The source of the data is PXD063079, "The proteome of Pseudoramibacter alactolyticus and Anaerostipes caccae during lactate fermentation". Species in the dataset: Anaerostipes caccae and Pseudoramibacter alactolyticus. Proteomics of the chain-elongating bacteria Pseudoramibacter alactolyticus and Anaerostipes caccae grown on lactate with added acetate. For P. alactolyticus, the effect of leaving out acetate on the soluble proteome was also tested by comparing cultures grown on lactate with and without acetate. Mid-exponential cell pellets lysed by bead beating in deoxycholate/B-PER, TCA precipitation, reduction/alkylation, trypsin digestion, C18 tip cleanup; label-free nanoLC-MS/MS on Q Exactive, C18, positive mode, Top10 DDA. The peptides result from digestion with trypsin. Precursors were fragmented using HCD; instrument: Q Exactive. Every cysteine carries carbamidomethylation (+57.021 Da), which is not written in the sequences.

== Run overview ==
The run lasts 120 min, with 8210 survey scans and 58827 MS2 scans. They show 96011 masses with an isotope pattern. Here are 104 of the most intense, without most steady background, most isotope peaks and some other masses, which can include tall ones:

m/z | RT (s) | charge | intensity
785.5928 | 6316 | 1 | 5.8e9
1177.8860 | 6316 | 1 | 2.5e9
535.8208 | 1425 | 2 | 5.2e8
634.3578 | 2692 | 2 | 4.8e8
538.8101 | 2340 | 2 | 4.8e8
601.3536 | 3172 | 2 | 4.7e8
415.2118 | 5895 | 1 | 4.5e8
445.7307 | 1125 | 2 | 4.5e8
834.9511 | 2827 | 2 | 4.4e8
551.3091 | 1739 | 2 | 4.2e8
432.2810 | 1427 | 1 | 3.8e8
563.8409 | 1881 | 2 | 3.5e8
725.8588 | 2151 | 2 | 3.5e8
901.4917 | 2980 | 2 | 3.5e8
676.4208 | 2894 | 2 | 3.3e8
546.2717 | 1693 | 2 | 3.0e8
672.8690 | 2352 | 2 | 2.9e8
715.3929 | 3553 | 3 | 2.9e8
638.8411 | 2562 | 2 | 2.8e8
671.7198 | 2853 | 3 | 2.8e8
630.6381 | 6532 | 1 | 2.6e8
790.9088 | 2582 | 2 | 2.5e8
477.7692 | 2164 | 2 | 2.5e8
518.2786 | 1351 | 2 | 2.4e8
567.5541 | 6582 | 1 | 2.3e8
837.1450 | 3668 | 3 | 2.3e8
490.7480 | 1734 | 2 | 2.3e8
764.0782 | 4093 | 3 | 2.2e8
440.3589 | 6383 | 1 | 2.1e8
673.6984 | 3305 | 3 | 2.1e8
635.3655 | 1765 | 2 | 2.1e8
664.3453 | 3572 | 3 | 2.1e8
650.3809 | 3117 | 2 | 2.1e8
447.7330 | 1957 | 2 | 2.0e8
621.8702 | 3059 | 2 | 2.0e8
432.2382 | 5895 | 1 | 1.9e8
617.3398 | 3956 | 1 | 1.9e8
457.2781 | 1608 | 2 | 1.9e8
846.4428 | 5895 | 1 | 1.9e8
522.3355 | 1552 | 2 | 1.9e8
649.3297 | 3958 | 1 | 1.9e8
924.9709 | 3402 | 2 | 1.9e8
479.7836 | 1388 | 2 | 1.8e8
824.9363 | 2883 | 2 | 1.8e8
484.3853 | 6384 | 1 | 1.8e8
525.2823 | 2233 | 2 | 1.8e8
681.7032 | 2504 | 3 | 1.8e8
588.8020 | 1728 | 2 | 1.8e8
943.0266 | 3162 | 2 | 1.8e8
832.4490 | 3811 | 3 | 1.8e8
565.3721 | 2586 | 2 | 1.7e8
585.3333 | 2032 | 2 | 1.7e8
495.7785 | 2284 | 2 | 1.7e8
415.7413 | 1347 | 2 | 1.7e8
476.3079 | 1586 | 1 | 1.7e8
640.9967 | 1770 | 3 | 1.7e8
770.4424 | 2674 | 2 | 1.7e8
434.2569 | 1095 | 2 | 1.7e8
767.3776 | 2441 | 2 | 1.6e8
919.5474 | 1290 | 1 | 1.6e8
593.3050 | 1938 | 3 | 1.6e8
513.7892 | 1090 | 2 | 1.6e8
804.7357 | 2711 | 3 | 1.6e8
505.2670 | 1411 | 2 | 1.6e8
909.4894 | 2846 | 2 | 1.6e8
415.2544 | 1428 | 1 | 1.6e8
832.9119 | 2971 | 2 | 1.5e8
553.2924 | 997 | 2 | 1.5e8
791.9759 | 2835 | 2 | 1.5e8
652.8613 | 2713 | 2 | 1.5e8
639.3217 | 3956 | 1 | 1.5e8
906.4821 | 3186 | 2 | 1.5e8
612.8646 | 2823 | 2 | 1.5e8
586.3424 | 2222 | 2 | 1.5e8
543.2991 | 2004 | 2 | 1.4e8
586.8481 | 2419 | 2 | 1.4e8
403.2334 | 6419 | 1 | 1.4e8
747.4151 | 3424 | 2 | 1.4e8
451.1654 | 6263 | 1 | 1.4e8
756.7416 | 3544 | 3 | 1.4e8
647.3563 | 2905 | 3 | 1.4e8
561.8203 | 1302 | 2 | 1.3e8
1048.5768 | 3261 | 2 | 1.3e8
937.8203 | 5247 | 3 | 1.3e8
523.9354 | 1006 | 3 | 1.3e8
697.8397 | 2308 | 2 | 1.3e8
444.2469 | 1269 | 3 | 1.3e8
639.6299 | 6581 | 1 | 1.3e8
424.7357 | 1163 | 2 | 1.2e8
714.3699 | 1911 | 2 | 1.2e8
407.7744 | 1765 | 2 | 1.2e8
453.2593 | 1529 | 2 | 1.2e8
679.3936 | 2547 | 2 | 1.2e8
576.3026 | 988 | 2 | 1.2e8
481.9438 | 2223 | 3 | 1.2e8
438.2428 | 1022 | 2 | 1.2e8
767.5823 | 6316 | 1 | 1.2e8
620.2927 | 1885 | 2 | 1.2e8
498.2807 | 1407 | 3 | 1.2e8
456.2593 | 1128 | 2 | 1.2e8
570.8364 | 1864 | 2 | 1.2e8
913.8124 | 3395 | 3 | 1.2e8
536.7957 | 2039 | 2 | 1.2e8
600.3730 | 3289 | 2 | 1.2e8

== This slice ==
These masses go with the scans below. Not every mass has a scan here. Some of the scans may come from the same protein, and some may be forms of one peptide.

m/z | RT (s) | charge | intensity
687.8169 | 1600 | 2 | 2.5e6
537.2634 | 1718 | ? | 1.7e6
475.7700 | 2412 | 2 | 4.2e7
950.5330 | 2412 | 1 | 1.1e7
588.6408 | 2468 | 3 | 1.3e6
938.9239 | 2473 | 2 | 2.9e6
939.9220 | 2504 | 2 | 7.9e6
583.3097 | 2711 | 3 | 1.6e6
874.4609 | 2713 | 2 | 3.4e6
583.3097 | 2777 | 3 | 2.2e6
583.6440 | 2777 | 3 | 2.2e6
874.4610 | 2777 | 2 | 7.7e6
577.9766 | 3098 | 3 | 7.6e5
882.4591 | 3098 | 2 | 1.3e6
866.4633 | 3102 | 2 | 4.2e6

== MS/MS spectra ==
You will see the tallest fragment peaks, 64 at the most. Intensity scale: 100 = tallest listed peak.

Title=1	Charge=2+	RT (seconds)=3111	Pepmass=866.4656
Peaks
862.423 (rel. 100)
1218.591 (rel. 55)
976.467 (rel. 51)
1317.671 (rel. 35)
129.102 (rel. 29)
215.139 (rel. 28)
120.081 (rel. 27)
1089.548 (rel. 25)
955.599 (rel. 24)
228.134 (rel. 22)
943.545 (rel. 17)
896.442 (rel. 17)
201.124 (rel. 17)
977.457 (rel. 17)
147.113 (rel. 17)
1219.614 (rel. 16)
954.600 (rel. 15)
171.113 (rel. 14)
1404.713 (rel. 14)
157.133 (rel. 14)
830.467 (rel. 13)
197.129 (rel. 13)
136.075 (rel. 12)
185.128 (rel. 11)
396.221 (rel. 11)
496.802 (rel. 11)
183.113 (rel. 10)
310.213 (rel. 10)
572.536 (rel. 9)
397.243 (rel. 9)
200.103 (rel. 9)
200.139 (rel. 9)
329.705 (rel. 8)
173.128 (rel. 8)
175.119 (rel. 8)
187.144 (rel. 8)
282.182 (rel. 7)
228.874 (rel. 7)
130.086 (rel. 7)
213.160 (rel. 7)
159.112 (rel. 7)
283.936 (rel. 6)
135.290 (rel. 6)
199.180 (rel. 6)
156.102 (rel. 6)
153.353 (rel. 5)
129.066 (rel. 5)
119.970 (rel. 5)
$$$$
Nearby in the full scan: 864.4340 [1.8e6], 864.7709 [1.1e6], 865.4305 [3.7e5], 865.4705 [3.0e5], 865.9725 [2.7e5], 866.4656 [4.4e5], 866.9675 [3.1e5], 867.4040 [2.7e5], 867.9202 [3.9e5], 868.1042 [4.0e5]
Fragment annotation: int. LS-CO = 173.13; y1 = 175.12; int. LS-H2O = 183.11; a2 = 187.14; b2-H2O = 197.13; int. LN-CO = 200.14; int. LS = 201.12; b2 = 215.14; int. LN = 228.13; b3-H2O = 310.21; b4-H2O = 397.24; y8 = 862.42; y9 = 976.47; y10 = 1089.55; y11 = 1218.59; y12 = 1317.67; y13 = 1404.71
Putative peptide: LTLSVELNPGMTAMVR, very strong, 99%
Protein: Endosialidase (ANACAC_02762, B0MGP3, Anaerostipes caccae)

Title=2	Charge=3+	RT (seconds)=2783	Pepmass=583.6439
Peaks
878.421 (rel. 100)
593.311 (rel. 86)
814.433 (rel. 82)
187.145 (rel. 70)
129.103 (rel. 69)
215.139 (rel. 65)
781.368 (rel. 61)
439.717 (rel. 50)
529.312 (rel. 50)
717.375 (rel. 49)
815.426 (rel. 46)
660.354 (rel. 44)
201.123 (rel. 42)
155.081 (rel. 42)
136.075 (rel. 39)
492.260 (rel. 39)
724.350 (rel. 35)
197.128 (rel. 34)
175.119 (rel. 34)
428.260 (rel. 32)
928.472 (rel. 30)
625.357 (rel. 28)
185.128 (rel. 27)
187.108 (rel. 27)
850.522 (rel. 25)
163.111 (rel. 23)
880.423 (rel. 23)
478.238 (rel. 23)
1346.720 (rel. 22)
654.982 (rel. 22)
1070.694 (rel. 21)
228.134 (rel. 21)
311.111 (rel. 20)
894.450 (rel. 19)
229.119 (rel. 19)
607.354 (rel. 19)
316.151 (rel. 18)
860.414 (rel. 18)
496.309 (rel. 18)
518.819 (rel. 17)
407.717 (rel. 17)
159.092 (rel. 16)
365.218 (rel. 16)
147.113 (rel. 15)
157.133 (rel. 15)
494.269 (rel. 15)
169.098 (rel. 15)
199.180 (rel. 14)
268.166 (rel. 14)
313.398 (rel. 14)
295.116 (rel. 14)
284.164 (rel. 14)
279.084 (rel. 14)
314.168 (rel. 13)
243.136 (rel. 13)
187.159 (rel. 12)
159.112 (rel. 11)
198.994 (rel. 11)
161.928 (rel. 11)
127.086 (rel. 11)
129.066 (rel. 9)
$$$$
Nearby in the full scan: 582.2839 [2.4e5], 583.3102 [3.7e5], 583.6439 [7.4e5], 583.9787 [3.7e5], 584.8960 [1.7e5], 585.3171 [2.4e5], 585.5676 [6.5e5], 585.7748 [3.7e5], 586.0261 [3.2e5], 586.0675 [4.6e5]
Fragment annotation: y1 = 175.12; a2 = 187.15; b2-H2O = 197.13; b2 = 215.14; int. SVE = 316.15; y8-CH4SO²⁺ = 407.72; y4-CH4SO = 428.26; y8²⁺ = 439.72; y4 = 492.26; b5-H2O = 496.31; y5-CH4SO = 529.31; y5 = 593.31; b6-H2O = 625.36; y6-CH4SO = 660.35; y7-CH4SO = 717.38; y6 = 724.35; y7 = 781.37; y8-H2O = 860.41; y8 = 878.42; y9-CH4SO = 928.47
Putative peptide: LTLSVELNPGMTAM(+15.99)VR picked at isotope +1, strong, 90%
Protein: Endosialidase (ANACAC_02762, B0MGP3, Anaerostipes caccae)

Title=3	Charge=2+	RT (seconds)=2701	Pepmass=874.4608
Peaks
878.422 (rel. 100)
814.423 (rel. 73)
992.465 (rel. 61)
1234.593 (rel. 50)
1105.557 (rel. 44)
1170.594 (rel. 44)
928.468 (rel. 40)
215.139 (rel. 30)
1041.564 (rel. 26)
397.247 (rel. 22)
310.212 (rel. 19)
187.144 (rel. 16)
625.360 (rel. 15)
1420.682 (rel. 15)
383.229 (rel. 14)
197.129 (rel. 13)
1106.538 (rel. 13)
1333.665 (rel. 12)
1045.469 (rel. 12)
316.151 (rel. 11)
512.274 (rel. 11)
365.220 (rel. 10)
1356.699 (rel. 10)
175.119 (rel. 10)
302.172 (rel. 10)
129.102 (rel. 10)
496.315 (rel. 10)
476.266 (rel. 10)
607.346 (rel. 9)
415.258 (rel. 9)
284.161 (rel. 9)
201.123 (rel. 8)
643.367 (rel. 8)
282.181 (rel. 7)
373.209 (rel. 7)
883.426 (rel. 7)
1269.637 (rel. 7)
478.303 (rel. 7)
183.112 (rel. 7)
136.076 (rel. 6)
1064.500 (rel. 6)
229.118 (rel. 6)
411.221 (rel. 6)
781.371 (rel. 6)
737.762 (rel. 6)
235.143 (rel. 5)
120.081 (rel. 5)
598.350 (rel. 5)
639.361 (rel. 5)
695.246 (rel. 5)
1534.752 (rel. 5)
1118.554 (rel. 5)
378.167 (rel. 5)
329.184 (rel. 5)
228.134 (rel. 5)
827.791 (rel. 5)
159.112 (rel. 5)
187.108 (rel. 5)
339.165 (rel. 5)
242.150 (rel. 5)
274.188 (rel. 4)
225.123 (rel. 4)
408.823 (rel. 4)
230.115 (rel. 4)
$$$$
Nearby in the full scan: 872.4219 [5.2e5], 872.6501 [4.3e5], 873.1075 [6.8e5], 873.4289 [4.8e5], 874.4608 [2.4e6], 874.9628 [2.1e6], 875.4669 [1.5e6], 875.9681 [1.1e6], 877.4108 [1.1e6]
Compared with scan 1, this peptide measures about 15.99 Da heavier. Shared peaks include that scan's b2 and y1. Moved by the same mass: scan 1's y8 to 878.42, y9 to 992.47, y10 to 1105.56, y11 to 1234.59, y12 to 1333.67.
Fragment annotation: int. SV-CO = 159.11; y1 = 175.12; int. LS-H2O = 183.11; int. SV = 187.11; a2 = 187.14; b2-H2O = 197.13; int. LS = 201.12; b2 = 215.14; int. LN = 228.13; int. VE = 229.12; y2 = 274.19; int. TLS-H2O = 284.16; int. TLS = 302.17; b3-H2O = 310.21; int. SVE = 316.15; b4-H2O = 397.25; b4 = 415.26; y4 = 476.27; b5-H2O = 496.32; b6-H2O = 625.36; b6 = 643.37; y7 = 781.37; y8-CH4SO = 814.42; y8 = 878.42; y9-CH4SO = 928.47; y9 = 992.47; y10 = 1105.56; y11-CH4SO = 1170.59; y11 = 1234.59; y12 = 1333.67; y13-CH4SO = 1356.70; y13 = 1420.68
Putative peptide: LTLSVELNPGM(+15.99)TAMVR, strong, 90% or LTLSVELNPGMTAM(+15.99)VR, very weak, 5%
The site of the modification is ambiguous.
Protein: Endosialidase (ANACAC_02762, B0MGP3, Anaerostipes caccae)

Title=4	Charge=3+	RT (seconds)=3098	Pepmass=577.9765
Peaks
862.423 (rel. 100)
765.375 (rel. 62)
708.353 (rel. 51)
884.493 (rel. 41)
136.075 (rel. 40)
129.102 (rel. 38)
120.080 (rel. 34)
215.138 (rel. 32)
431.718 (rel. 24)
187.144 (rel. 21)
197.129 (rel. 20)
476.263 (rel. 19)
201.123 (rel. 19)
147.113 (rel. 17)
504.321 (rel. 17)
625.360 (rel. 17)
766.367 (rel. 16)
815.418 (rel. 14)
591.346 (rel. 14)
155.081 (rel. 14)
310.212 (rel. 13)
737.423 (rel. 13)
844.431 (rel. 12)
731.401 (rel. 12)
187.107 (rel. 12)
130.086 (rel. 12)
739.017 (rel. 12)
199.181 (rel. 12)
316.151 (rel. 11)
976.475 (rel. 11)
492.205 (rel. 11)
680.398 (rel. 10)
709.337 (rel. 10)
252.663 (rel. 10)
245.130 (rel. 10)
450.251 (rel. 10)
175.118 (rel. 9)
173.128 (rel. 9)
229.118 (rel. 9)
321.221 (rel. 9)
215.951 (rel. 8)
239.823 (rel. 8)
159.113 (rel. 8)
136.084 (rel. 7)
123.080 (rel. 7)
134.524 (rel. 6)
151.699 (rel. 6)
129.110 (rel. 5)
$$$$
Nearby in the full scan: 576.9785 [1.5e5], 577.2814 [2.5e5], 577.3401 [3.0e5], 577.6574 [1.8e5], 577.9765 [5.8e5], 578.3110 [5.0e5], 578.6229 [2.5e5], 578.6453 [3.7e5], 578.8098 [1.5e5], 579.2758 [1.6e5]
Same neutral mass as scan 1, in a different charge state and at about the same time. Recurring here: scan 1's b2, y1, y8 and y9.
Fragment annotation: int. PG = 155.08; int. SV-CO = 159.11; int. LS-CO = 173.13; y1 = 175.12; int. SV = 187.11; a2 = 187.14; b2-H2O = 197.13; int. LS = 201.12; b2 = 215.14; int. VE = 229.12; b3-H2O = 310.21; int. SVE = 316.15; y8²⁺ = 431.72; y4 = 476.26; b6-H2O = 625.36; y6 = 708.35; y7 = 765.38; y8-H2O = 844.43; y8 = 862.42; y9 = 976.48
Putative peptide: LTLSVELNPGMTAMVR, strong, 90%
Protein: Endosialidase (ANACAC_02762, B0MGP3, Anaerostipes caccae)

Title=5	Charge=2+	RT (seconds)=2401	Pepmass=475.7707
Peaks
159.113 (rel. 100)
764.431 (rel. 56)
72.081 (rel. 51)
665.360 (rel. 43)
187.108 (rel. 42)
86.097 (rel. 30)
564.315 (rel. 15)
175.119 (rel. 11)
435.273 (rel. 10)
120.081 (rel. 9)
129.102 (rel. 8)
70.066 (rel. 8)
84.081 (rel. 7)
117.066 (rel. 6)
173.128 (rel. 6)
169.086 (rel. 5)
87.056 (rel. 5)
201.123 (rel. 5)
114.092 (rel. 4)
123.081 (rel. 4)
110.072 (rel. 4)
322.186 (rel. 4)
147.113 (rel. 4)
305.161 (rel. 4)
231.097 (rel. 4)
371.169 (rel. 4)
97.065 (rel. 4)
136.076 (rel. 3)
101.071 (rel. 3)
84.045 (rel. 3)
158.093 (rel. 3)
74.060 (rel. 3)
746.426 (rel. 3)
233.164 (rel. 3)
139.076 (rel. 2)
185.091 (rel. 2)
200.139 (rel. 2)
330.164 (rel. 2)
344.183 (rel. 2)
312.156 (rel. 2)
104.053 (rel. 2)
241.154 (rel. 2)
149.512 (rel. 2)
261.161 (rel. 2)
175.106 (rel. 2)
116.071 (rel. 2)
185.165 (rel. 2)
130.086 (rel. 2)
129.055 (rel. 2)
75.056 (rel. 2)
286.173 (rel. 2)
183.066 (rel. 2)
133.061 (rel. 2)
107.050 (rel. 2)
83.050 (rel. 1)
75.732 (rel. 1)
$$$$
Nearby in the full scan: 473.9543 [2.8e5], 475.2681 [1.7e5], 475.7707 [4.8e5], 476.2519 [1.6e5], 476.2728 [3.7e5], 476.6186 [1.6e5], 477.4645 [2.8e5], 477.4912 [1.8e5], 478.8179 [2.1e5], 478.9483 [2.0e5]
Fragment annotation: imm(V) = 72.08; imm(T) = 74.06; imm(E-H2O) = 84.05; imm(L/I) = 86.10; imm(F) = 120.08; y1-NH3 = 158.09; a2 = 159.11; int. VT-CO = 173.13; y1 = 175.12; b2 = 187.11; int. VT = 201.12; int. TE = 231.10; int. LF-CO = 233.16; int. LF = 261.16; b3 = 286.17; y2-NH3 = 305.16; int. VTE-H2O = 312.16; y2 = 322.19; int. VTE = 330.16; int. TEL = 344.18; y3 = 435.27; y4 = 564.32; y5 = 665.36; y6-H2O = 746.43; y6 = 764.43
Putative peptide: SVVTELFR, very strong, 99%
Protein: Endosialidase (ANACAC_02762, B0MGP3, Anaerostipes caccae)

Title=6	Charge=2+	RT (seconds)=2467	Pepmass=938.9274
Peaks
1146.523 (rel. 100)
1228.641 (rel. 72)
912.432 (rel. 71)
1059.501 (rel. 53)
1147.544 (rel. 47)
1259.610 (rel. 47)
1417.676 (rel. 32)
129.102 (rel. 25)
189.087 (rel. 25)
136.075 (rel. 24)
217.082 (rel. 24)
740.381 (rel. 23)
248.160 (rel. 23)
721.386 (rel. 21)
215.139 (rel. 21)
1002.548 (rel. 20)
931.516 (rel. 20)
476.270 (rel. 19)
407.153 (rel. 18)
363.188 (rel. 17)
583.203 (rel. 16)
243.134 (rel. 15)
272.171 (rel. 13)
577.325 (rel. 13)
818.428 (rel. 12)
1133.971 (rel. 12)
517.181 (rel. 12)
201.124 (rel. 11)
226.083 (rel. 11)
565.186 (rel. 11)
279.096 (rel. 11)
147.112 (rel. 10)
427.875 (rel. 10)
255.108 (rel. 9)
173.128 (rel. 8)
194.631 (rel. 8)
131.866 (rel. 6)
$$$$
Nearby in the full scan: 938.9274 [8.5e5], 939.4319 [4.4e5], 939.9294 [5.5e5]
Fragment annotation: y1-H2O = 129.10; imm(Y) = 136.08; y1 = 147.11; int. LS-CO = 173.13; a2 = 189.09; int. LS = 201.12; int. TL = 215.14; b2 = 217.08; y2 = 248.16; int. DY = 279.10; y3 = 363.19; int. SFGD = 407.15; y4 = 476.27; b5 = 517.18; y5 = 577.33; y6 = 740.38; y8 = 912.43; y9 = 1059.50; y10 = 1146.52; y11 = 1259.61; y13 = 1417.68
Putative peptide: SEENGTLSFGDYTLDTK, very strong, 99%
Protein: Endosialidase (ANACAC_02762, B0MGP3, Anaerostipes caccae)

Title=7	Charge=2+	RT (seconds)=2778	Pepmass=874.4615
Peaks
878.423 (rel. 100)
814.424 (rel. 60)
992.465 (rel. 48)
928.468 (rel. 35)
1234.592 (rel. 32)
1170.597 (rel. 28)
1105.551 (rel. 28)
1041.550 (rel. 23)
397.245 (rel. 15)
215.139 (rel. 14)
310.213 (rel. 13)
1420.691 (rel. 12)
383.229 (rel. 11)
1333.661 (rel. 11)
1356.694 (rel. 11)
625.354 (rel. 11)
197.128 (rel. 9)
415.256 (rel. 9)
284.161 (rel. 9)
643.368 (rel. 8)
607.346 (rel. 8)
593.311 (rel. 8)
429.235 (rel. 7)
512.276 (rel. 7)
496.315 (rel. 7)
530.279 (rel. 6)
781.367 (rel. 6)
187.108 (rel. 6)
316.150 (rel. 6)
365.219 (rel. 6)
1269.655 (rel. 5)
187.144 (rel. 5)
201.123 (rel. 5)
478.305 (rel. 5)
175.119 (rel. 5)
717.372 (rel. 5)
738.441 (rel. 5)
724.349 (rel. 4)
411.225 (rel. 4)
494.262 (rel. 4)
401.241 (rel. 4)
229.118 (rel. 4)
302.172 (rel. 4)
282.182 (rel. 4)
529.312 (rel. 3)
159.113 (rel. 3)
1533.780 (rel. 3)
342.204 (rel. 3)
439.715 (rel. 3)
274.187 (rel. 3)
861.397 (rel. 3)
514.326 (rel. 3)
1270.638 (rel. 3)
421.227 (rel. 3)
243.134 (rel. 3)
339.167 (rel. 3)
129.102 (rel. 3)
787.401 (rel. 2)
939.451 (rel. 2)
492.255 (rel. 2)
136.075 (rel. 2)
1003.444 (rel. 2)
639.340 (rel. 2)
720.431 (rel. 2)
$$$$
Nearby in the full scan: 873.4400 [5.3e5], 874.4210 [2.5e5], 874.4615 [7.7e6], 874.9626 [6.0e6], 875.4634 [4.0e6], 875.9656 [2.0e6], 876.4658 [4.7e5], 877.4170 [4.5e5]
Same precursor as scan 3. A modification may sit on another residue here, which would move the fragments between the two sites. The peaks in common include scan 3's y2, y7, y8, y9, y10, y11, y12 and y13.
Fragment annotation: int. SV-CO = 159.11; y1 = 175.12; int. SV = 187.11; a2 = 187.14; b2-H2O = 197.13; int. LS = 201.12; b2 = 215.14; int. VE = 229.12; int. EL = 243.13; y2 = 274.19; int. TLS-H2O = 284.16; int. TLS = 302.17; b3-H2O = 310.21; int. SVE = 316.15; int. VEL = 342.20; b4-H2O = 397.25; int. TLSV = 401.24; b4 = 415.26; y3 = 421.23; int. LSVE = 429.24; y8²⁺ = 439.72; y4 = 492.26; b5-H2O = 496.32; b5 = 514.33; y5-CH4SO = 529.31; y5 = 593.31; b6-H2O = 625.35; b6 = 643.37; y7-CH4SO = 717.37; y6 = 724.35; b7-H2O = 738.44; y7 = 781.37; y8-CH4SO = 814.42; y8-NH3 = 861.40; y8 = 878.42; y9-CH4SO = 928.47; y9 = 992.47; y10-CH4SO = 1041.55; y10 = 1105.55; y11-CH4SO = 1170.60; y11 = 1234.59; y12-CH4SO = 1269.66; y12 = 1333.66; y13-CH4SO = 1356.69; y13 = 1420.69; y14 = 1533.78
Putative peptide: LTLSVELNPGMTAM(+15.99)VR, very strong, 99%
Protein: Endosialidase (ANACAC_02762, B0MGP3, Anaerostipes caccae)

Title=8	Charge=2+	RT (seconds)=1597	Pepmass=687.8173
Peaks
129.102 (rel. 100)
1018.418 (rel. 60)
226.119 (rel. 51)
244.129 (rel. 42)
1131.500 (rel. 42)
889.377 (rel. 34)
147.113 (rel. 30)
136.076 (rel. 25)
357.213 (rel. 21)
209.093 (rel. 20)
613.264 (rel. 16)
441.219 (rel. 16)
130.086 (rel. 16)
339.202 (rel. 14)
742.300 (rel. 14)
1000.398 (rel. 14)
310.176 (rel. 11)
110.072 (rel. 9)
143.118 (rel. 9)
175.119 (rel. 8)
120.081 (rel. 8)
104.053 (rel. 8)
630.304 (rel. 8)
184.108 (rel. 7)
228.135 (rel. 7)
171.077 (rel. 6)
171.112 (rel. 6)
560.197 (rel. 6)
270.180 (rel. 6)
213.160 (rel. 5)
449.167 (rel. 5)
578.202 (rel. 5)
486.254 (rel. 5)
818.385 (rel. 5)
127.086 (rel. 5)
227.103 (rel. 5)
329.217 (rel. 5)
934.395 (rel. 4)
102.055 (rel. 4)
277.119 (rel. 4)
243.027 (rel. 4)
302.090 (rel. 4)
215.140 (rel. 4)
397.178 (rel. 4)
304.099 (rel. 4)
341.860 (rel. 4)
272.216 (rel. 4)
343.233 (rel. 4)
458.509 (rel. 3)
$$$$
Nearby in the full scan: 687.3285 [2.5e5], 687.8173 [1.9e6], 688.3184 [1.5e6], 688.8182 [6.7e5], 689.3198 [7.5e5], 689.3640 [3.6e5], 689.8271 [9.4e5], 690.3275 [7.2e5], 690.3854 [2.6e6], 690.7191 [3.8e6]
Fragment annotation: imm(E) = 102.06; imm(M) = 104.05; imm(F) = 120.08; y1-H2O = 129.10; y1-NH3 = 130.09; imm(Y) = 136.08; y1 = 147.11; b2-H2O = 226.12; b2-NH3 = 227.10; b2 = 244.13; int. EF = 277.12; int. GDM = 304.10; y2 = 310.18; a3 = 329.22; b3-H2O = 339.20; b3 = 357.21; y3 = 441.22; int. FEGD = 449.17; b4 = 486.25; y5 = 613.26; y10²⁺ = 630.30; y7 = 889.38; y8 = 1018.42; y9 = 1131.50
Putative peptide: DKIEFEGDMYK, very strong, 99%
Protein: Endosialidase (ANACAC_02762, B0MGP3, Anaerostipes caccae)

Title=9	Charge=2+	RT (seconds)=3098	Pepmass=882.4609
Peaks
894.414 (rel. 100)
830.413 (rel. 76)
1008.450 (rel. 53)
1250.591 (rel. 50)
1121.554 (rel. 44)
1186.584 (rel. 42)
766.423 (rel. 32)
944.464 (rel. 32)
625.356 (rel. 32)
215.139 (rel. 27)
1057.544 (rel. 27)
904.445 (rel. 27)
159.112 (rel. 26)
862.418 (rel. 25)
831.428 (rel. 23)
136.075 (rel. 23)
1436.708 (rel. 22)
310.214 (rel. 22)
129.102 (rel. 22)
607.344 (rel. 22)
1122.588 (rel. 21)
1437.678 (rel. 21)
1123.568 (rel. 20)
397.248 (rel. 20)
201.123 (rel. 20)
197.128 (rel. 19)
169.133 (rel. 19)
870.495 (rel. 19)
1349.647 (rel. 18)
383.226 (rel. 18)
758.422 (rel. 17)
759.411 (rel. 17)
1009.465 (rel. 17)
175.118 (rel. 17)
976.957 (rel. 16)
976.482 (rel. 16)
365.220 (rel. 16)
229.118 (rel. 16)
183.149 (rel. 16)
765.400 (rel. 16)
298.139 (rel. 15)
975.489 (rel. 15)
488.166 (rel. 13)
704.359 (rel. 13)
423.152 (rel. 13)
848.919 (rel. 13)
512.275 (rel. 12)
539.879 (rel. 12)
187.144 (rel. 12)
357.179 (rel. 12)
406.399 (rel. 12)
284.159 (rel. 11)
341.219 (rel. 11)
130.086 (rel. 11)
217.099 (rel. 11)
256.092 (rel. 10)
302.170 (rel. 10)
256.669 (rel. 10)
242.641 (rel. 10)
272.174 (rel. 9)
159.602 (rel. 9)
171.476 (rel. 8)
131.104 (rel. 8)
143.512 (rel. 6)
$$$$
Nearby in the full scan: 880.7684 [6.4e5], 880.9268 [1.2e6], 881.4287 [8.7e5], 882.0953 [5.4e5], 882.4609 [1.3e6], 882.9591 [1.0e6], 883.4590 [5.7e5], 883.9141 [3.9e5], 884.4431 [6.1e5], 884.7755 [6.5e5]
Relative to scan 7, this peptide measures about 16.00 Da heavier. Recurring here: scan 7's b2 and y1. Moved by the same mass: that scan's y8 to 894.41, y9 to 1008.45, y10 to 1121.55, y11 to 1250.59, y12 to 1349.65.
Fragment annotation: y1 = 175.12; a2 = 187.14; b2-H2O = 197.13; b2 = 215.14; int. TLS-H2O = 284.16; int. TLS = 302.17; b3-H2O = 310.21; int. ELN = 357.18; b4-H2O = 397.25; b6-H2O = 625.36; y8-CH4SO = 830.41; b8 = 870.50; y8 = 894.41; y9-CH4SO = 944.46; y9 = 1008.45; y10-CH4SO = 1057.54; y10 = 1121.55; y11-CH4SO = 1186.58; y11 = 1250.59; y12 = 1349.65; y13 = 1436.71
Putative peptide: LTLSVELNPGM(+15.99)TAM(+15.99)VR, very strong, 98%
Protein: Endosialidase (ANACAC_02762, B0MGP3, Anaerostipes caccae)

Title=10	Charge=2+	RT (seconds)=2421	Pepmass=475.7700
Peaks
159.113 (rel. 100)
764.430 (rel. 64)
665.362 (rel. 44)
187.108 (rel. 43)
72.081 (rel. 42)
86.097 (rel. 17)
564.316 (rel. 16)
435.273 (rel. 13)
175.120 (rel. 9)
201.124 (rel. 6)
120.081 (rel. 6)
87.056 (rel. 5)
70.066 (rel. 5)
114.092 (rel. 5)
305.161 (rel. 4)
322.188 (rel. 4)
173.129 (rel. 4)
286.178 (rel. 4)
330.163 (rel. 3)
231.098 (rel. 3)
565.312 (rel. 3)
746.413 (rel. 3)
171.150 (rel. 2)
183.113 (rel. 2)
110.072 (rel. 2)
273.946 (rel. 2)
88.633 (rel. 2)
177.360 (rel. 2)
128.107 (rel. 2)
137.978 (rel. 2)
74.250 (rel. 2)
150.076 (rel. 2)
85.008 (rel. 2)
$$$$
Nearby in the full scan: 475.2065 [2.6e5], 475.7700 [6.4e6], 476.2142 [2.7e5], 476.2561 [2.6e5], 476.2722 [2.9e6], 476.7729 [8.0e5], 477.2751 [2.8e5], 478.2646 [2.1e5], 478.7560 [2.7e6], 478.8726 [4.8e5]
Same precursor as scan 5 and at about the same time. Recurring here: scan 5's b2, b3, y1, y2, y3, y4, y5 and y6.
Fragment annotation: imm(V) = 72.08; imm(L/I) = 86.10; imm(F) = 120.08; a2 = 159.11; int. VT-CO = 173.13; y1 = 175.12; int. VT-H2O = 183.11; b2 = 187.11; int. VT = 201.12; int. TE = 231.10; b3 = 286.18; y2-NH3 = 305.16; y2 = 322.19; y3 = 435.27; y4 = 564.32; y5 = 665.36; y6-H2O = 746.41; y6 = 764.43
Putative peptide: SVVTELFR, very strong, 99%
Protein: Endosialidase (ANACAC_02762, B0MGP3, Anaerostipes caccae)

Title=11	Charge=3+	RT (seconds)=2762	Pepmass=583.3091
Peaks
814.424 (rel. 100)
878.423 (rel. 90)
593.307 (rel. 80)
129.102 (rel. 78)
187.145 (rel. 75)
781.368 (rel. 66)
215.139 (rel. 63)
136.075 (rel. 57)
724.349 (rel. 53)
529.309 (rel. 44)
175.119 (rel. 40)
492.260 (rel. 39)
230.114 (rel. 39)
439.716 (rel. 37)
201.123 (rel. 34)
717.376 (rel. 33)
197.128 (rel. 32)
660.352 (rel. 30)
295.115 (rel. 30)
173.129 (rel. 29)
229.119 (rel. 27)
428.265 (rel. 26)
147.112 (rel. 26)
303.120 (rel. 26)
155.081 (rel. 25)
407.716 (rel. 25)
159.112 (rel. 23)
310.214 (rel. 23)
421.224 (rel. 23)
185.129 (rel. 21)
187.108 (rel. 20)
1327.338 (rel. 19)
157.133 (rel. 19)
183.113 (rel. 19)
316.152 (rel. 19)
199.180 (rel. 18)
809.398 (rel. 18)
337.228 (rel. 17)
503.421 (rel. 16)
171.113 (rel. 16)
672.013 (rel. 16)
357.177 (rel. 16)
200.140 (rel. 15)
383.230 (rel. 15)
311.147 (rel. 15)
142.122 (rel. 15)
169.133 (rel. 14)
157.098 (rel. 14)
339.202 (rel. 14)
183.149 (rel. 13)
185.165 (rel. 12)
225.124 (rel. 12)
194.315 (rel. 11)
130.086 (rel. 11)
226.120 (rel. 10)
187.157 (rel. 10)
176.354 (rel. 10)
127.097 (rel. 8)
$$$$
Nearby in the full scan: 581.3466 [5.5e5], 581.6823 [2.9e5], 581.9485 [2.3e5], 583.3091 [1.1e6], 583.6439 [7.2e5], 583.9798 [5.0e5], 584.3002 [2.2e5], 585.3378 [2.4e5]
The same neutral mass as scan 3, at another charge. A modification may sit on another residue here, which would move the fragments between the two sites. Recurring here: scan 3's b2, y1, y7 and y8.
Fragment annotation: y1 = 175.12; a2 = 187.15; b2-H2O = 197.13; b2 = 215.14; b3-H2O = 310.21; int. SVE = 316.15; int. ELN = 357.18; y8-CH4SO²⁺ = 407.72; y3 = 421.22; y4-CH4SO = 428.27; y8²⁺ = 439.72; y4 = 492.26; y5-CH4SO = 529.31; y5 = 593.31; y6-CH4SO = 660.35; y7-CH4SO = 717.38; y6 = 724.35; y7 = 781.37; y15-NH3²⁺ = 809.40; y8-CH4SO = 814.42; y8 = 878.42
Putative peptide: LTLSVELNPGMTAM(+15.99)VR, very strong, 99%
Protein: Endosialidase (ANACAC_02762, B0MGP3, Anaerostipes caccae)

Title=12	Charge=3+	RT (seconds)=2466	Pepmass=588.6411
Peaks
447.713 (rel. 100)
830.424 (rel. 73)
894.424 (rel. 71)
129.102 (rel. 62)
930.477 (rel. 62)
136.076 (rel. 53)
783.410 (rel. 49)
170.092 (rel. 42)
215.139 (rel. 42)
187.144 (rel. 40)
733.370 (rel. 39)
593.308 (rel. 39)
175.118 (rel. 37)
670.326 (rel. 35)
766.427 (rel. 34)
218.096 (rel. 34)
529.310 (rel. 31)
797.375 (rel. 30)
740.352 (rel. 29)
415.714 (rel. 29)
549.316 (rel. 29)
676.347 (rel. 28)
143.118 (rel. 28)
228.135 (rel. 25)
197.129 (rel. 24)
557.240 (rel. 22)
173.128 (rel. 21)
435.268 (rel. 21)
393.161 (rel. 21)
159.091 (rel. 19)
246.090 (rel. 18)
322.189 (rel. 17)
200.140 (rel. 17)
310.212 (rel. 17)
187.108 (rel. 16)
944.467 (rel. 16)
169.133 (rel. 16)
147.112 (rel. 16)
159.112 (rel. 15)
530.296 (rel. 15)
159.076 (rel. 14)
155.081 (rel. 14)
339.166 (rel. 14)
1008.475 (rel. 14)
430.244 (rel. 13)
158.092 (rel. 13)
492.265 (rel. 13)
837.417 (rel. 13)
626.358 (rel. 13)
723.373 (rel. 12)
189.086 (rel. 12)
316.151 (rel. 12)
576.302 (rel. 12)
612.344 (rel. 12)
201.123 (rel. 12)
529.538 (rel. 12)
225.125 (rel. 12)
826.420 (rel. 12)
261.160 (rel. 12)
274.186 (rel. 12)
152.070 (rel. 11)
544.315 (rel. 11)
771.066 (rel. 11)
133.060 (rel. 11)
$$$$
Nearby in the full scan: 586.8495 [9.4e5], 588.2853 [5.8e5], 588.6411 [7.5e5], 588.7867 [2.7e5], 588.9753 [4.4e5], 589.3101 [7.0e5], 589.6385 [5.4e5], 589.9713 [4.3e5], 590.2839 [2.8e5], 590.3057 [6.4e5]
The same neutral mass as scan 9, at another charge, but 11 min earlier. The peaks in common include that scan's b2, y1 and y8.
Fragment annotation: y1-NH3 = 158.09; y1 = 175.12; a2 = 187.14; b2-H2O = 197.13; b2 = 215.14; y2 = 274.19; b3-H2O = 310.21; int. SVE = 316.15; y8-CH4SO²⁺ = 415.71; y8²⁺ = 447.71; y4 = 492.27; y5-CH4SO = 529.31; y5 = 593.31; y6-CH4SO = 676.35; y7-CH4SO = 733.37; y6 = 740.35; y7 = 797.38; y8-CH4SO = 830.42; y8 = 894.42; y9-CH4SO = 944.47; y9 = 1008.48
Putative peptide: LTLSVELNPGM(+15.99)TAM(+15.99)VR, very strong, 99%
Protein: Endosialidase (ANACAC_02762, B0MGP3, Anaerostipes caccae)

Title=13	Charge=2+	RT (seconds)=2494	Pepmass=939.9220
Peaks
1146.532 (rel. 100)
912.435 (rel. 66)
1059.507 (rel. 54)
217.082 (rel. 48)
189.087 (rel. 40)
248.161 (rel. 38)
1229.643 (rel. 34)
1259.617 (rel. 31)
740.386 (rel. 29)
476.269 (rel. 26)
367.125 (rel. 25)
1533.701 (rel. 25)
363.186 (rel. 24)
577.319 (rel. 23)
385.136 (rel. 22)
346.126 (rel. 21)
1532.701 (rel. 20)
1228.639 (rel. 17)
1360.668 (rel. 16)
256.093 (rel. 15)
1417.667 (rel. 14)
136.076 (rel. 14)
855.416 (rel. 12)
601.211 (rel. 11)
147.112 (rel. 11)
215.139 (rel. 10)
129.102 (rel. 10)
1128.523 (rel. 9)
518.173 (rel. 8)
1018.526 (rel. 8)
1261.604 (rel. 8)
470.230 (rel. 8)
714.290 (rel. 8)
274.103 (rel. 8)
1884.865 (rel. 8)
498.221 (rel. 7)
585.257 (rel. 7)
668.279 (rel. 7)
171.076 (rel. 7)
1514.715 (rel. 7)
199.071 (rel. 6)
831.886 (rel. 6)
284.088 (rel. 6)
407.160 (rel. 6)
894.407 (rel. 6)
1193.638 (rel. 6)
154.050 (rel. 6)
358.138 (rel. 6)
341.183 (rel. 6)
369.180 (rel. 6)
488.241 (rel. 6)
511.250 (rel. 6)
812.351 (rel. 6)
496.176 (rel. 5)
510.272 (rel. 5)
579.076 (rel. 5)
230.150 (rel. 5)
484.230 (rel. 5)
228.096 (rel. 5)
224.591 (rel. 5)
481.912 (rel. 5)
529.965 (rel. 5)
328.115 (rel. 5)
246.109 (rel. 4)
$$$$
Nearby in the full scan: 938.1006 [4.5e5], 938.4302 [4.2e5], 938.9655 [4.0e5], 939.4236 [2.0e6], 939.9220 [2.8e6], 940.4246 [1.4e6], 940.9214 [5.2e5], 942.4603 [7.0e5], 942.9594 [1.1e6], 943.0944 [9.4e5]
Fragment annotation: y1-H2O = 129.10; imm(Y) = 136.08; y1 = 147.11; a2 = 189.09; b2-H2O = 199.07; int. TL = 215.14; b2 = 217.08; y2-H2O = 230.15; y2 = 248.16; int. N(+0.98)GT-H2O = 256.09; int. N(+0.98)GT = 274.10; b3-H2O = 328.12; b3 = 346.13; y3 = 363.19; y4 = 476.27; b5 = 518.17; y5 = 577.32; b6-H2O = 601.21; b7-H2O = 714.29; y6 = 740.39; y7 = 855.42; y8-H2O = 894.41; y8 = 912.44; y9 = 1059.51; y10-H2O = 1128.52; y10 = 1146.53; y11 = 1259.62; y12 = 1360.67; y13 = 1417.67; y14-H2O = 1514.72; y14 = 1532.70; y14 isotope = 1533.70
Putative peptide: SEEN(+0.98)GTLSFGDYTLDTK picked at isotope +1, strong, 90%
Protein: Endosialidase (ANACAC_02762, B0MGP3, Anaerostipes caccae)

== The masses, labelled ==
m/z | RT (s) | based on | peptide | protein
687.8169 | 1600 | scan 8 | DKIEFEGDMYK | Endosialidase (B0MGP3)
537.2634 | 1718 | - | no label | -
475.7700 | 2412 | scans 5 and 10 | SVVTELFR | Endosialidase (B0MGP3)
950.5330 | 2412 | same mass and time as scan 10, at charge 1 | SVVTELFR | Endosialidase (B0MGP3)
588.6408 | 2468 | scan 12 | LTLSVELNPGM(+15.99)TAM(+15.99)VR | Endosialidase (B0MGP3)
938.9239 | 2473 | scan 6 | SEENGTLSFGDYTLDTK | Endosialidase (B0MGP3)
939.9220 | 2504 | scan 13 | SEEN(+0.98)GTLSFGDYTLDTK picked at isotope +1 | Endosialidase (B0MGP3)
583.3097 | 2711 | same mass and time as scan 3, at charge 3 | LTLSVELNPGM(+15.99)TAMVR (site uncertain) | Endosialidase (B0MGP3)
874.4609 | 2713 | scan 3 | LTLSVELNPGM(+15.99)TAMVR (site uncertain) | Endosialidase (B0MGP3)
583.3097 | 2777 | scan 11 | LTLSVELNPGMTAM(+15.99)VR | Endosialidase (B0MGP3)
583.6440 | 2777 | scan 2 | LTLSVELNPGMTAM(+15.99)VR picked at isotope +1 | Endosialidase (B0MGP3)
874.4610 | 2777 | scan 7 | LTLSVELNPGMTAM(+15.99)VR | Endosialidase (B0MGP3)
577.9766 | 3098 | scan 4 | LTLSVELNPGMTAMVR | Endosialidase (B0MGP3)
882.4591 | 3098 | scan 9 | LTLSVELNPGM(+15.99)TAM(+15.99)VR | Endosialidase (B0MGP3)
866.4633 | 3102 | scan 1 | LTLSVELNPGMTAMVR | Endosialidase (B0MGP3)

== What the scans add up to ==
- Scans 1, 2, 3, 4, 5, 6, 7, 8, 9, 10, 11, 12 and 13: 4 peptides of Endosialidase (ANACAC_02762, B0MGP3, Anaerostipes caccae). These scans cover residues 2-26, 30-40 and 118-133 of its 137 residues.